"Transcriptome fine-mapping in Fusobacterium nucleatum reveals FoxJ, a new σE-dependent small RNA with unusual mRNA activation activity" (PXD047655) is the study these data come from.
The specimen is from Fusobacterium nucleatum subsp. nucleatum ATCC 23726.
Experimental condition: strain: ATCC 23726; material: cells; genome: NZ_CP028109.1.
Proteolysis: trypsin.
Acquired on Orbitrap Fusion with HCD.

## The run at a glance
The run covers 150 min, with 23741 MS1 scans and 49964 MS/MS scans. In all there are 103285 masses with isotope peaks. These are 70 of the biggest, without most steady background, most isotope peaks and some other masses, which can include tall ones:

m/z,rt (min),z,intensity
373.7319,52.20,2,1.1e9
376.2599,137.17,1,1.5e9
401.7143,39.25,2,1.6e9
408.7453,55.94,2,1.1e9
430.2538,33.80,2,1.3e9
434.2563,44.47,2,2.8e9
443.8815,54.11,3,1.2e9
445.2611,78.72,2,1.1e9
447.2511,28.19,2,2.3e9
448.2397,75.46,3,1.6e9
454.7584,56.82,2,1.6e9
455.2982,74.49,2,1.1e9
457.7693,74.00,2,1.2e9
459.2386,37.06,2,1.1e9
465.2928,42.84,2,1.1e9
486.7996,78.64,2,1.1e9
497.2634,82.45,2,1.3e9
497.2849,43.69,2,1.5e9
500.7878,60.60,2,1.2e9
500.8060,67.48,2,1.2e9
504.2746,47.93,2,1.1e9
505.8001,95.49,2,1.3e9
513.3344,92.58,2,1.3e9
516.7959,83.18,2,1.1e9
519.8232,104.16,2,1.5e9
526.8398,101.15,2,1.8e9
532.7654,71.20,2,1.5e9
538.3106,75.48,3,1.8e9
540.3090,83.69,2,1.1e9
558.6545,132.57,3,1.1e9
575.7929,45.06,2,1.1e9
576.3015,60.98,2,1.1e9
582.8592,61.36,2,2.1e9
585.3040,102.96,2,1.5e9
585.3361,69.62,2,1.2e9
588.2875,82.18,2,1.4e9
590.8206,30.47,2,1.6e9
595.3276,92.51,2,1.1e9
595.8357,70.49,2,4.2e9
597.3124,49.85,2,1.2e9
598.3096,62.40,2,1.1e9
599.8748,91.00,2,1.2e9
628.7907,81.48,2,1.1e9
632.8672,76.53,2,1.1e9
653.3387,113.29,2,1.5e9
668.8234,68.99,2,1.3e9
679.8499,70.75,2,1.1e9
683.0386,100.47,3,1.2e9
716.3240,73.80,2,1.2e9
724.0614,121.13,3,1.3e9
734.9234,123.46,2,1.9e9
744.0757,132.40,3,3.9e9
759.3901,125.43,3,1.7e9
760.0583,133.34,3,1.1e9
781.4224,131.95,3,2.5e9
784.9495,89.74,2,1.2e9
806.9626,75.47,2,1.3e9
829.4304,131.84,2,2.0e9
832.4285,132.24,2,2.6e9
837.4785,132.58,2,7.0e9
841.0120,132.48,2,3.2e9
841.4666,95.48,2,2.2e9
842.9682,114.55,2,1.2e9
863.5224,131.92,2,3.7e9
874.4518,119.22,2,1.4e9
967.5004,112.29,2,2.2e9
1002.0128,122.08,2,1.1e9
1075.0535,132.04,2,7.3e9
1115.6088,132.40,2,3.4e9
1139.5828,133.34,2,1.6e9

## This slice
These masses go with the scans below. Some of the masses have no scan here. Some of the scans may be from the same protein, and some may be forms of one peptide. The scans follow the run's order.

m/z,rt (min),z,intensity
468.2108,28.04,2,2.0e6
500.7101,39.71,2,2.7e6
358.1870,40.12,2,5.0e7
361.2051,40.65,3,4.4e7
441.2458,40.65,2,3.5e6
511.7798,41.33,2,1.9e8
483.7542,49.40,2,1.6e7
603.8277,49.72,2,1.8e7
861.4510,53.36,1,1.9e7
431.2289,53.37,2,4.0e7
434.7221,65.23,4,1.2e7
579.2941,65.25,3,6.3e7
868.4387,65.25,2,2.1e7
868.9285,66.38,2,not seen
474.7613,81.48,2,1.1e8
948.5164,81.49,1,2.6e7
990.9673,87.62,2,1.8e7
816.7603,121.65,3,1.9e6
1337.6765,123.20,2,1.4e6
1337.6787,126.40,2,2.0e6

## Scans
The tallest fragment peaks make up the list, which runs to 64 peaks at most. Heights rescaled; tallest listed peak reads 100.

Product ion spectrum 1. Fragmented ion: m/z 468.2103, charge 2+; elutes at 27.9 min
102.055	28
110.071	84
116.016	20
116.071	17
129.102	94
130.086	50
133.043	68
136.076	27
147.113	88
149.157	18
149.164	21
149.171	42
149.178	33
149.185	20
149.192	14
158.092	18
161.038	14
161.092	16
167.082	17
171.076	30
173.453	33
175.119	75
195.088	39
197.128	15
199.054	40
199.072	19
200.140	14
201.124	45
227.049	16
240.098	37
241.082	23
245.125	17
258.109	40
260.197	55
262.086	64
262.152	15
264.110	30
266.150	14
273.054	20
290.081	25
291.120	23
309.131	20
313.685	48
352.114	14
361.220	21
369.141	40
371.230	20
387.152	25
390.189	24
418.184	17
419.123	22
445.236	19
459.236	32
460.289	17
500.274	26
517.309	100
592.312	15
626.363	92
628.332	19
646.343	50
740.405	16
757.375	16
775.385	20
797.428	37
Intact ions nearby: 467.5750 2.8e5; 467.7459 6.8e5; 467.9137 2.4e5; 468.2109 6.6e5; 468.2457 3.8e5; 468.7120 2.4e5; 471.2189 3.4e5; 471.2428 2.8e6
Peak assignments: {"147.113": "y1 +K", "260.197": "y2 +L", "646.343": "y5 +EQE", "775.385": "y6 +E", "290.081": "b2 +C(+57.02)E", "419.123": "b3 +E", "129.102": "y1-H2O", "130.086": "y1-NH3", "371.230": "y3-H2O", "500.274": "y4-NH3", "628.332": "y5-H2O", "757.375": "y6-H2O", "133.043": "a1", "262.086": "a2", "369.141": "int. EEQ-H2O", "387.152": "int. EEQ", "102.055": "immonium E"}
Best candidate: C(+57.02)EEQELK
Confidence in the match: 0.99
Source protein: Fructose-1,6-bisphosphatase (glpX, D5RCD7)

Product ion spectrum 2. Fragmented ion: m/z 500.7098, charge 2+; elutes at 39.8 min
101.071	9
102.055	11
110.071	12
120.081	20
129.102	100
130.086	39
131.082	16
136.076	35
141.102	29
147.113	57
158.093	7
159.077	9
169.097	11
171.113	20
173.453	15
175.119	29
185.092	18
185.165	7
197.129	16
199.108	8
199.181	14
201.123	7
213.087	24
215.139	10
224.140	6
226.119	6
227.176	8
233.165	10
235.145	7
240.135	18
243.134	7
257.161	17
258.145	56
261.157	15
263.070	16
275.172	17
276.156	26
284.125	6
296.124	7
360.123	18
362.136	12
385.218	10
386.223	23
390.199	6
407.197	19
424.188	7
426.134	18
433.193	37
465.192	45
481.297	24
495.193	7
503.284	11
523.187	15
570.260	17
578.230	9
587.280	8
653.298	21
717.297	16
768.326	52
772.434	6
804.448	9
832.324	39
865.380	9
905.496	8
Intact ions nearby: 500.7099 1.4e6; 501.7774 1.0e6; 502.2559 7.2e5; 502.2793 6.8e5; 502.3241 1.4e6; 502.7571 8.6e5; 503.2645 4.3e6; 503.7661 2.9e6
Peak assignments: {"147.113": "y1 +K", "276.156": "y2 +E", "407.197": "y3 +M", "570.260": "y4 +Y", "717.297": "y5 +M(+15.99)", "832.324": "y6 +D", "465.192": "y7++ +P", "169.097": "b2 +AP", "284.125": "b3 +D", "129.102": "y1-H2O", "130.086": "y1-NH3", "258.145": "y2-H2O", "653.298": "y5-CH4SO", "768.326": "y6-CH4SO", "865.380": "y7-CH4SO", "433.193": "y7-CH4SO++", "141.102": "a2", "360.123": "int. PDM(+15.99)", "426.134": "int. DM(+15.99)Y", "523.187": "int. PDM(+15.99)Y", "102.055": "immonium E", "136.076": "immonium Y"}
Best candidate: APDM(+15.99)YMEK
Confidence in the match: 0.99
Source protein: Fructose-1,6-bisphosphatase (glpX, D5RCD7)

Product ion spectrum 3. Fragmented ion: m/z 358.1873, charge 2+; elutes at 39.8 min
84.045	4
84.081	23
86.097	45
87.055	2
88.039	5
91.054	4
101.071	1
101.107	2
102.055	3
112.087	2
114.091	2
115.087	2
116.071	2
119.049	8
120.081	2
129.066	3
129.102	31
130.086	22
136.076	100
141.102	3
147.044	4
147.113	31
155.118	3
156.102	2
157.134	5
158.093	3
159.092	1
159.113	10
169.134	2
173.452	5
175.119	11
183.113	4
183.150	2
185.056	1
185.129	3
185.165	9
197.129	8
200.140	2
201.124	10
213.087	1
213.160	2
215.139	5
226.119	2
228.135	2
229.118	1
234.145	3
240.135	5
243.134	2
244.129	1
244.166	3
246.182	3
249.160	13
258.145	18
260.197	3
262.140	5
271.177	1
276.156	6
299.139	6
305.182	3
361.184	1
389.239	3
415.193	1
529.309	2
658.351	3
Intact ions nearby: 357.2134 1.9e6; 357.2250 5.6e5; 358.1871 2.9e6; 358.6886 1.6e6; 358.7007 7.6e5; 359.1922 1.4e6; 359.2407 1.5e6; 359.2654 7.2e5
Peak assignments: no ion series assigned
Best candidate: unknown

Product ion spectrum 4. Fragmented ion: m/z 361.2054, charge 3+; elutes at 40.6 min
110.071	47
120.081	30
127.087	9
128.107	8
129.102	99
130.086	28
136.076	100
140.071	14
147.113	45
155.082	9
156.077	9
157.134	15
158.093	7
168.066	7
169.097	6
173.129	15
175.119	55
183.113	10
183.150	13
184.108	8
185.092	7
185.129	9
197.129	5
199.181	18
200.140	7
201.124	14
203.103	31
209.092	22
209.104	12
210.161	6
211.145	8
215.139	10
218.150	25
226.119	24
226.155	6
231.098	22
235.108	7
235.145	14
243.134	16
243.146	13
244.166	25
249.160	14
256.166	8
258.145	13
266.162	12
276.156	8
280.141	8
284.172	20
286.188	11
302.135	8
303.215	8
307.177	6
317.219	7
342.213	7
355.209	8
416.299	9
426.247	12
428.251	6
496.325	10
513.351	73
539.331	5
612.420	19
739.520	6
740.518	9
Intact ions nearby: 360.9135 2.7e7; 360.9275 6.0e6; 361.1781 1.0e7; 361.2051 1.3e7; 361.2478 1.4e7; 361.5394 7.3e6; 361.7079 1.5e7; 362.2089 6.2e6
Peak assignments: {"147.113": "y1 +K", "284.172": "y2 +H", "355.209": "y3 +A", "426.247": "y4 +A", "539.331": "y5 +L", "201.124": "b2 +VT", "129.102": "y1-H2O", "130.086": "y1-NH3", "266.162": "y2-H2O", "183.113": "b2-H2O", "173.129": "a2", "110.071": "immonium H"}
Best candidate: VTEAAALAAHK
Confidence in the match: 0.99
Source protein: Fructose-1,6-bisphosphatase (glpX, D5RCD7)

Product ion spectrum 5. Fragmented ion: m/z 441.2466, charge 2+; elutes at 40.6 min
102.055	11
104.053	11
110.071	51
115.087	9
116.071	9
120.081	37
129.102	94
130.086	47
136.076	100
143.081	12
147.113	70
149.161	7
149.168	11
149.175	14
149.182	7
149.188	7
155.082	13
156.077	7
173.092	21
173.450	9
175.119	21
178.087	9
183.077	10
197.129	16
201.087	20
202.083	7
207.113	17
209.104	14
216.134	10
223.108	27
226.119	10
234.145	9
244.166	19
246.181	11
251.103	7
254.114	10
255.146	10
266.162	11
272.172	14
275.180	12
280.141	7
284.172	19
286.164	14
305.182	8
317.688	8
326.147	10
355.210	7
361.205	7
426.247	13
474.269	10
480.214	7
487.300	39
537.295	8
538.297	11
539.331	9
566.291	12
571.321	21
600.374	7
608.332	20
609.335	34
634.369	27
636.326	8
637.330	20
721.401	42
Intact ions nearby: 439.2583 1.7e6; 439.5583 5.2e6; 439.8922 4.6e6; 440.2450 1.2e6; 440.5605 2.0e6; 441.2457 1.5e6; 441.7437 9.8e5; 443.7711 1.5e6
Relative to scan 4, the neutral mass is about 200.12 Da lighter. The two peak together, so the shorter may have broken off the longer in the ion source. Recurring here: that scan's y1, y2, y3, y4 and y5.
Peak assignments: {"147.113": "y1 +K", "284.172": "y2 +H", "355.210": "y3 +A", "426.247": "y4 +A", "539.331": "y5 +L", "201.087": "b2 +EA", "129.102": "y1-H2O", "130.086": "y1-NH3", "266.162": "y2-H2O", "183.077": "b2-H2O", "254.114": "b3-H2O", "102.055": "a1", "173.092": "a2", "280.141": "int. AAH", "110.071": "immonium H"}
Best candidate: EAAALAAHK
Confidence in the match: 0.99
Source protein: Fructose-1,6-bisphosphatase (glpX, D5RCD7)

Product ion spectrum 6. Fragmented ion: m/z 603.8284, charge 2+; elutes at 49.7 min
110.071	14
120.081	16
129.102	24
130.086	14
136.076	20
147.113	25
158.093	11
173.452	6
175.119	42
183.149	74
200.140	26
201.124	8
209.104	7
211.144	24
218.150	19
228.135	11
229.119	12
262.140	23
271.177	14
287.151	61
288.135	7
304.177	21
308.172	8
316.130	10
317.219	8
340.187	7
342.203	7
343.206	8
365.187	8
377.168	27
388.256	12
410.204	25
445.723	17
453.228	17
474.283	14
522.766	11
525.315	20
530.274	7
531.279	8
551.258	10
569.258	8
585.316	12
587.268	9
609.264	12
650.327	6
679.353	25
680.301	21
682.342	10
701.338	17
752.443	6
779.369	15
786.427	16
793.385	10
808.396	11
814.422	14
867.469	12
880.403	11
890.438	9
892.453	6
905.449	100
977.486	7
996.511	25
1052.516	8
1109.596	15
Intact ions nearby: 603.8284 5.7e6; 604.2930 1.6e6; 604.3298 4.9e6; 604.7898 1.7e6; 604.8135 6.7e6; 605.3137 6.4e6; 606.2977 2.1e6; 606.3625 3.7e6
Peak assignments: {"147.113": "y1 +K", "218.150": "y2 +A", "317.219": "y3 +V", "388.256": "y4 +A", "525.315": "y5 +H", "752.443": "y7 +NI", "867.469": "y8 +D", "996.511": "y9 +E", "1109.596": "y10 +L", "211.144": "b2 +PL", "340.187": "b3 +E", "569.258": "b5 +DN", "682.342": "b6 +I", "410.204": "b7++ +H", "890.438": "b8 +A", "445.723": "b8++", "129.102": "y1-H2O", "130.086": "y1-NH3", "200.140": "y2-H2O", "201.124": "y2-NH3", "183.149": "a2", "308.172": "int. HAV", "110.071": "immonium H"}
Best candidate: PLEDNIHAVAK
Confidence in the match: 0.99
Source protein: Fructose-1,6-bisphosphatase (glpX, D5RCD7)

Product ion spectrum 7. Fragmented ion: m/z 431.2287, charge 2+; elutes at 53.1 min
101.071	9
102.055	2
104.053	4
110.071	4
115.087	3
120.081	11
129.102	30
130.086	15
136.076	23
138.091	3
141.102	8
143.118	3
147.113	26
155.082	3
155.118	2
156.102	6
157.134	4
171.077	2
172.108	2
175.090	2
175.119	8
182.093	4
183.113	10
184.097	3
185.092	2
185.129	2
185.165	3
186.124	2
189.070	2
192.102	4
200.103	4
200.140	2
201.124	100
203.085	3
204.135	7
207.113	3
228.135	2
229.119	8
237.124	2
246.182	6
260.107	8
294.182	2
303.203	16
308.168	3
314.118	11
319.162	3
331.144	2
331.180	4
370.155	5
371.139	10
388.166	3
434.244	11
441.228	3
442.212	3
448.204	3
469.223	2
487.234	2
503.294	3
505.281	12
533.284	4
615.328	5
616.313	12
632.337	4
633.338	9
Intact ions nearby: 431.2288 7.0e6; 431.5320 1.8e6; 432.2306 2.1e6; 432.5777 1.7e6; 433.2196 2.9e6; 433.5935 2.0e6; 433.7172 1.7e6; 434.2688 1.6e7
Peak assignments: {"147.113": "y1 +K", "246.182": "y2 +V", "303.203": "y3 +G", "434.244": "y4 +M", "505.281": "y5 +A", "633.338": "y6 +Q", "229.119": "b2 +DL", "129.102": "y1-H2O", "130.086": "y1-NH3", "616.313": "y6-NH3", "201.124": "a2", "172.108": "int. QA-CO", "175.090": "int. AM-CO", "189.070": "int. MG", "200.103": "int. QA", "203.085": "int. AM", "260.107": "int. AMG", "331.144": "int. QAM", "388.166": "int. QAMG", "101.071": "immonium Q", "104.053": "immonium M"}
Best candidate: DLQAMGVK
Confidence in the match: 0.99
Source protein: Fructose-1,6-bisphosphatase (glpX, D5RCD7)

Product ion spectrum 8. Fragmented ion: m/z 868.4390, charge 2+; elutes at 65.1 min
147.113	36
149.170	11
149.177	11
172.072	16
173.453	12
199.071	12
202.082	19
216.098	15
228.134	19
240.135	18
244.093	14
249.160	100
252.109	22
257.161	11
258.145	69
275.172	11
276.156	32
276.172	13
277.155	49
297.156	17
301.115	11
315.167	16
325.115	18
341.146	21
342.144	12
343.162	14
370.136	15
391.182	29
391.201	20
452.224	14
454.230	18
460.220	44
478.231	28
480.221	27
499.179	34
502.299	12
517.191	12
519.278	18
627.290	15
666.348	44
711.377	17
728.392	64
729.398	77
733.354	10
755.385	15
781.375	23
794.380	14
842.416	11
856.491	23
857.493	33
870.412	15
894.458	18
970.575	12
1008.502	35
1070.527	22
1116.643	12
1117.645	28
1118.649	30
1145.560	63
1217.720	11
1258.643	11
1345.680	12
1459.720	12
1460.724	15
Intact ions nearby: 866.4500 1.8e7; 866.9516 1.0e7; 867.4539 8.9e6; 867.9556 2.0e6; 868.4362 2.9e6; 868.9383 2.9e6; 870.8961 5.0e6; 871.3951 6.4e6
Peak assignments: {"147.113": "y1 +K", "276.156": "y2 +E", "391.182": "y3 +D", "519.278": "y4 +K", "666.348": "y5 +F", "781.375": "y6 +D", "894.458": "y7 +L", "1008.502": "y8 +N", "1145.560": "y9 +H", "1258.643": "y10 +I", "1459.720": "y12 +NS", "277.155": "b2 +YI", "391.201": "b3 +N", "478.231": "b4 +S", "842.416": "b7 +IHN", "1070.527": "b9 +LD", "1460.724": "b12 +FKD", "258.145": "y2-H2O", "460.220": "b4-H2O", "249.160": "a2", "202.082": "int. NS", "228.134": "int. IN", "252.109": "int. HN", "276.172": "int. FK", "297.156": "int. INS-H2O", "315.167": "int. INS", "343.162": "int. NLD", "452.224": "int. NSIH", "480.221": "int. HNLD"}
Best candidate: YINSIHNLDFKDEK
Confidence in the match: 0.99
Source protein: Fructose-1,6-bisphosphatase (glpX, D5RCD7)

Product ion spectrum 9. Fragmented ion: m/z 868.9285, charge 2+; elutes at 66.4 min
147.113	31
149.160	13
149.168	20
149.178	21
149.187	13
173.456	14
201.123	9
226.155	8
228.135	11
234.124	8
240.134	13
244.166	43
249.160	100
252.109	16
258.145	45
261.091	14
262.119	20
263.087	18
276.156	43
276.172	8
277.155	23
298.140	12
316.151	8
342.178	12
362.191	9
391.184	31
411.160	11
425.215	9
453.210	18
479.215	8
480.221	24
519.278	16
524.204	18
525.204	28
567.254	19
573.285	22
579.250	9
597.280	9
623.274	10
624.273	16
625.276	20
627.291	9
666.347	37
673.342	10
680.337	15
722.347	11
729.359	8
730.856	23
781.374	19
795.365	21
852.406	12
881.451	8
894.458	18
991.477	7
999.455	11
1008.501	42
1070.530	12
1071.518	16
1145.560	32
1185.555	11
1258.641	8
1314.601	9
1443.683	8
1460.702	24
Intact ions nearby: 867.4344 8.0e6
Relative to scan 8, the neutral mass is about 0.98 Da heavier. Recurring here: that scan's y3, y4, y5, y6, y7, y8, y9 and y10. Shifted by that mass: that scan's b4 to 479.215, b9 to 1071.518, y12 to 1460.702.
Peak assignments: {"147.113": "y1 +K", "276.156": "y2 +E", "391.184": "y3 +D", "519.278": "y4 +K", "666.347": "y5 +F", "781.374": "y6 +D", "894.458": "y7 +L", "1008.501": "y8 +N", "1145.560": "y9 +H", "573.285": "y9++", "1258.641": "y10 +I", "673.342": "y11++ +S", "1460.702": "y12 +N(+0.98)", "730.856": "y12++", "277.155": "b2 +YI", "479.215": "b4 +N(+0.98)S", "729.359": "b6 +IH", "1071.518": "b9 +NLD", "258.145": "y2-H2O", "991.477": "y8-NH3", "1443.683": "b12-H2O", "722.347": "b12-H2O++", "249.160": "a2", "201.123": "int. SI", "228.135": "int. NL", "252.109": "int. HN", "276.172": "int. FK", "298.140": "int. IN(+0.98)S-H2O", "316.151": "int. IN(+0.98)S", "453.210": "int. N(+0.98)SIH", "480.221": "int. HNLD"}
Best candidate: YIN(+0.98)SIHNLDFKDEK
Confidence in the match: 0.99
Source protein: Fructose-1,6-bisphosphatase (glpX, D5RCD7)

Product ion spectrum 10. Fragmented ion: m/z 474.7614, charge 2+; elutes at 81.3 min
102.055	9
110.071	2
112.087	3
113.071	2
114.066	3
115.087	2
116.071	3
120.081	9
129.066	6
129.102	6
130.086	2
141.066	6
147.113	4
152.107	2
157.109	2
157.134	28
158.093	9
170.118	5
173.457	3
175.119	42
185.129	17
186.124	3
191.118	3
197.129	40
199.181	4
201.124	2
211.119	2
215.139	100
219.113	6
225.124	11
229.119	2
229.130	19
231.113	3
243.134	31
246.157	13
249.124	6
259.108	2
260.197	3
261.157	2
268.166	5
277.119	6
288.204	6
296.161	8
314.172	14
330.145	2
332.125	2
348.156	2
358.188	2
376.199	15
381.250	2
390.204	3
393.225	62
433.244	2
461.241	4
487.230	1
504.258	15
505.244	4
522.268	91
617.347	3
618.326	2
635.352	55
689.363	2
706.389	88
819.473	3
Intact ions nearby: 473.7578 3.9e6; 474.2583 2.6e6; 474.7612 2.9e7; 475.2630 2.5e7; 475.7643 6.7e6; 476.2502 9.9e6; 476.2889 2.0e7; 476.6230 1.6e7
Peak assignments: {"175.119": "y1 +R", "246.157": "y2 +A", "393.225": "y3 +F", "522.268": "y4 +E", "635.352": "y5 +L", "706.389": "y6 +A", "819.473": "y7 +L", "243.134": "b2 +EL", "314.172": "b3 +A", "157.109": "y1-H2O", "158.093": "y1-NH3", "229.130": "y2-NH3", "376.199": "y3-NH3", "504.258": "y4-H2O", "505.244": "y4-NH3", "617.347": "y5-H2O", "618.326": "y5-NH3", "689.363": "y6-NH3", "225.124": "b2-H2O", "296.161": "b3-H2O", "102.055": "a1", "215.139": "a2", "157.134": "int. LA-CO", "185.129": "int. LA", "191.118": "int. FA-CO", "219.113": "int. FA", "249.124": "int. EF-CO", "259.108": "int. EF-H2O", "277.119": "int. EF", "330.145": "int. EFA-H2O", "348.156": "int. EFA", "390.204": "int. LEF", "461.241": "int. ALEF", "112.087": "immonium R-NH3", "120.081": "immonium F"}
Best candidate: ELALEFAR
Confidence in the match: 0.99
Source protein: Fructose-1,6-bisphosphatase (glpX, D5RCD7)

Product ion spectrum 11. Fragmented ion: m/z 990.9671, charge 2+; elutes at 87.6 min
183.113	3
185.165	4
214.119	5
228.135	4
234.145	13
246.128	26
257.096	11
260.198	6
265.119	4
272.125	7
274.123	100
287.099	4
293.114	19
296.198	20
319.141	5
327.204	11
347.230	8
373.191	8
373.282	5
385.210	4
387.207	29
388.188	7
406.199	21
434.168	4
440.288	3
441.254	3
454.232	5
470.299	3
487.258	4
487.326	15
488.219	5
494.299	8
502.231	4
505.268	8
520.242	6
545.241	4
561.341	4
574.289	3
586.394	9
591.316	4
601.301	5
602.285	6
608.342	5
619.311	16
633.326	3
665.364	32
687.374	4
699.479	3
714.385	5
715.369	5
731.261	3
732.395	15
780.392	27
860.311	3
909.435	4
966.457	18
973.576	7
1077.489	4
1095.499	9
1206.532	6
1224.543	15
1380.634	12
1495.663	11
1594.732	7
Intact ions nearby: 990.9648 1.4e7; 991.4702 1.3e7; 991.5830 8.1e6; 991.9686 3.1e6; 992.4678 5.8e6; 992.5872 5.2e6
Peak assignments: no ion series assigned
Best candidate: no confident match

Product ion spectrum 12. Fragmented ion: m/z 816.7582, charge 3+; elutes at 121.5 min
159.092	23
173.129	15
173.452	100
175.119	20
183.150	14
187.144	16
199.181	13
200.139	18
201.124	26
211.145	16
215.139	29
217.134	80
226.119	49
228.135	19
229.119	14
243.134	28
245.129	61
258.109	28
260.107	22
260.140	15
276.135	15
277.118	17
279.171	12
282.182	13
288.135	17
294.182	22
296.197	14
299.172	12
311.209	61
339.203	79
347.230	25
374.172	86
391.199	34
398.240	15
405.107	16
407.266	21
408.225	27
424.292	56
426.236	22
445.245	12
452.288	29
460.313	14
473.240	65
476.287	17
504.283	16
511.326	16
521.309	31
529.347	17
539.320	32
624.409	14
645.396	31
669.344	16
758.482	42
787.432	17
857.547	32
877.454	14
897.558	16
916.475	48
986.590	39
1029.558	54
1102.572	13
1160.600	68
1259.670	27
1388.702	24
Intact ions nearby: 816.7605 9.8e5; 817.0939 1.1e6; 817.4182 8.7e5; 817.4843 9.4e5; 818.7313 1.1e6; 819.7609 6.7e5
Peak assignments: no ion series assigned
Best candidate: no peptide assigned

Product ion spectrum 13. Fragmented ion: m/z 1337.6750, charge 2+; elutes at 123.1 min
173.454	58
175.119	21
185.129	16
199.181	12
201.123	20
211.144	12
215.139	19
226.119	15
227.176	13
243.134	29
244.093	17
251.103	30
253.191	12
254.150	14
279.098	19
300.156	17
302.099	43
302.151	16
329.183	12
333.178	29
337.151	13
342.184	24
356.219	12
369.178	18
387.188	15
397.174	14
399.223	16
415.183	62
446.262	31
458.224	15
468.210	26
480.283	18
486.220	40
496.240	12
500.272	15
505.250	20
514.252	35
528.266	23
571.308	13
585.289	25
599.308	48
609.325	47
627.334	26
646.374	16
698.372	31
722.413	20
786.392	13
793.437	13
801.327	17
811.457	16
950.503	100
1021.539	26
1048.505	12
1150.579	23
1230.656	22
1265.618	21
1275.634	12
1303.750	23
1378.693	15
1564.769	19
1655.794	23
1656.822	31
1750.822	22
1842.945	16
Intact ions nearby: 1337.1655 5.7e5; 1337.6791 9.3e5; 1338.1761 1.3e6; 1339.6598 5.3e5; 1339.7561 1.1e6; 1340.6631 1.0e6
Peak assignments: {"333.178": "y3 +GEK", "446.262": "y4 +I", "609.325": "y5 +Y", "722.413": "y6 +L", "950.503": "y8 +PM", "1021.539": "y9 +A", "1150.579": "y10 +E", "1265.618": "y11 +D", "1378.693": "y12 +I", "1564.769": "y14 +GE", "1750.822": "y16 +GE", "185.129": "b2 +LA", "599.308": "b6", "811.457": "b8 +IV", "571.308": "a6", "244.093": "int. GEG", "300.156": "int. AID", "302.099": "int. DGE", "342.184": "int. PML", "399.223": "int. GEIV", "415.183": "int. IDGE", "505.250": "int. PMLY"}
Best candidate: LAIDGEIVIGEGEIDEAPMLYIGEK
Confidence in the match: 0.98
Source protein: Fructose-1,6-bisphosphatase (glpX, D5RCD7)

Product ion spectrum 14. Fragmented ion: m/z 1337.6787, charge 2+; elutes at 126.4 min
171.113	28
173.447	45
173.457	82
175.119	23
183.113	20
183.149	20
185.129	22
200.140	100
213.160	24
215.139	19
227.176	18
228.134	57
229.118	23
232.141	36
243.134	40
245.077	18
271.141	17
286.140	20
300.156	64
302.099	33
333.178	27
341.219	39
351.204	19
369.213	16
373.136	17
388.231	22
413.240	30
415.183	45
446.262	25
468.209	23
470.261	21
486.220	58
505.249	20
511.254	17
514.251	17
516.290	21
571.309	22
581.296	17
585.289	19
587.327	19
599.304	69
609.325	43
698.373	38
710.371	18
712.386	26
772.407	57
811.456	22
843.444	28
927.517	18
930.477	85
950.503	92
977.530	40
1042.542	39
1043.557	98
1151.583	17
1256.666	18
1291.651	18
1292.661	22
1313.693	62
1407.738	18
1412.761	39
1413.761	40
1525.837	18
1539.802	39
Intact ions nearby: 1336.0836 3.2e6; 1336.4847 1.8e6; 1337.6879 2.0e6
Same precursor as scan 13, but 3 min later. The peaks in common include that scan's b2, b6, b8, y3, y4, y5 and y8.
Peak assignments: {"333.178": "y3 +GEK", "446.262": "y4 +I", "609.325": "y5 +Y", "950.503": "y8 +PML", "185.129": "b2 +LA", "413.240": "b4 +ID", "470.261": "b5 +G", "599.304": "b6 +E", "712.386": "b7 +I", "811.456": "b8 +V", "581.296": "b6-H2O", "571.309": "a6"}
Best candidate: LAIDGEIVIGEGEIDEAPMLYIGEK
Confidence in the match: 0.90
Source protein: Fructose-1,6-bisphosphatase (glpX, D5RCD7)

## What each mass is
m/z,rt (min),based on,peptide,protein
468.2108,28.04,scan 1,C(+57.02)EEQELK,glpX
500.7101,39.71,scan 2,APDM(+15.99)YMEK,glpX
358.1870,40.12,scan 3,no label,-
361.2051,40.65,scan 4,VTEAAALAAHK,glpX
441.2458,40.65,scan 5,EAAALAAHK,glpX
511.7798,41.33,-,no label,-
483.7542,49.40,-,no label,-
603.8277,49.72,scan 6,PLEDNIHAVAK,glpX
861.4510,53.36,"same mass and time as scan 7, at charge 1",DLQAMGVK,glpX
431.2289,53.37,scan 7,DLQAMGVK,glpX
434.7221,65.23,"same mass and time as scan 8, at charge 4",YINSIHNLDFKDEK,glpX
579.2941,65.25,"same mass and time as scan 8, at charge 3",YINSIHNLDFKDEK,glpX
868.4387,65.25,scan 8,YINSIHNLDFKDEK,glpX
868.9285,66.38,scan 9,YIN(+0.98)SIHNLDFKDEK,glpX
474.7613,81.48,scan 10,ELALEFAR,glpX
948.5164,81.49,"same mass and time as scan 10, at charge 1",ELALEFAR,glpX
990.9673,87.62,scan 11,no label,-
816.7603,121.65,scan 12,no label,-
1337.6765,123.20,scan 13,LAIDGEIVIGEGEIDEAPMLYIGEK,glpX
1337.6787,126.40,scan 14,LAIDGEIVIGEGEIDEAPMLYIGEK,glpX

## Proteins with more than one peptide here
- Scans 1, 2, 4, 5, 6, 7, 8, 9, 10, 13 and 14: 9 peptides of Fructose-1,6-bisphosphatase (glpX, D5RCD7). These scans cover residues 4-22, 47-71, 125-132, 148-158, 183-190, 266-272 and 327-340 of its 346 residues.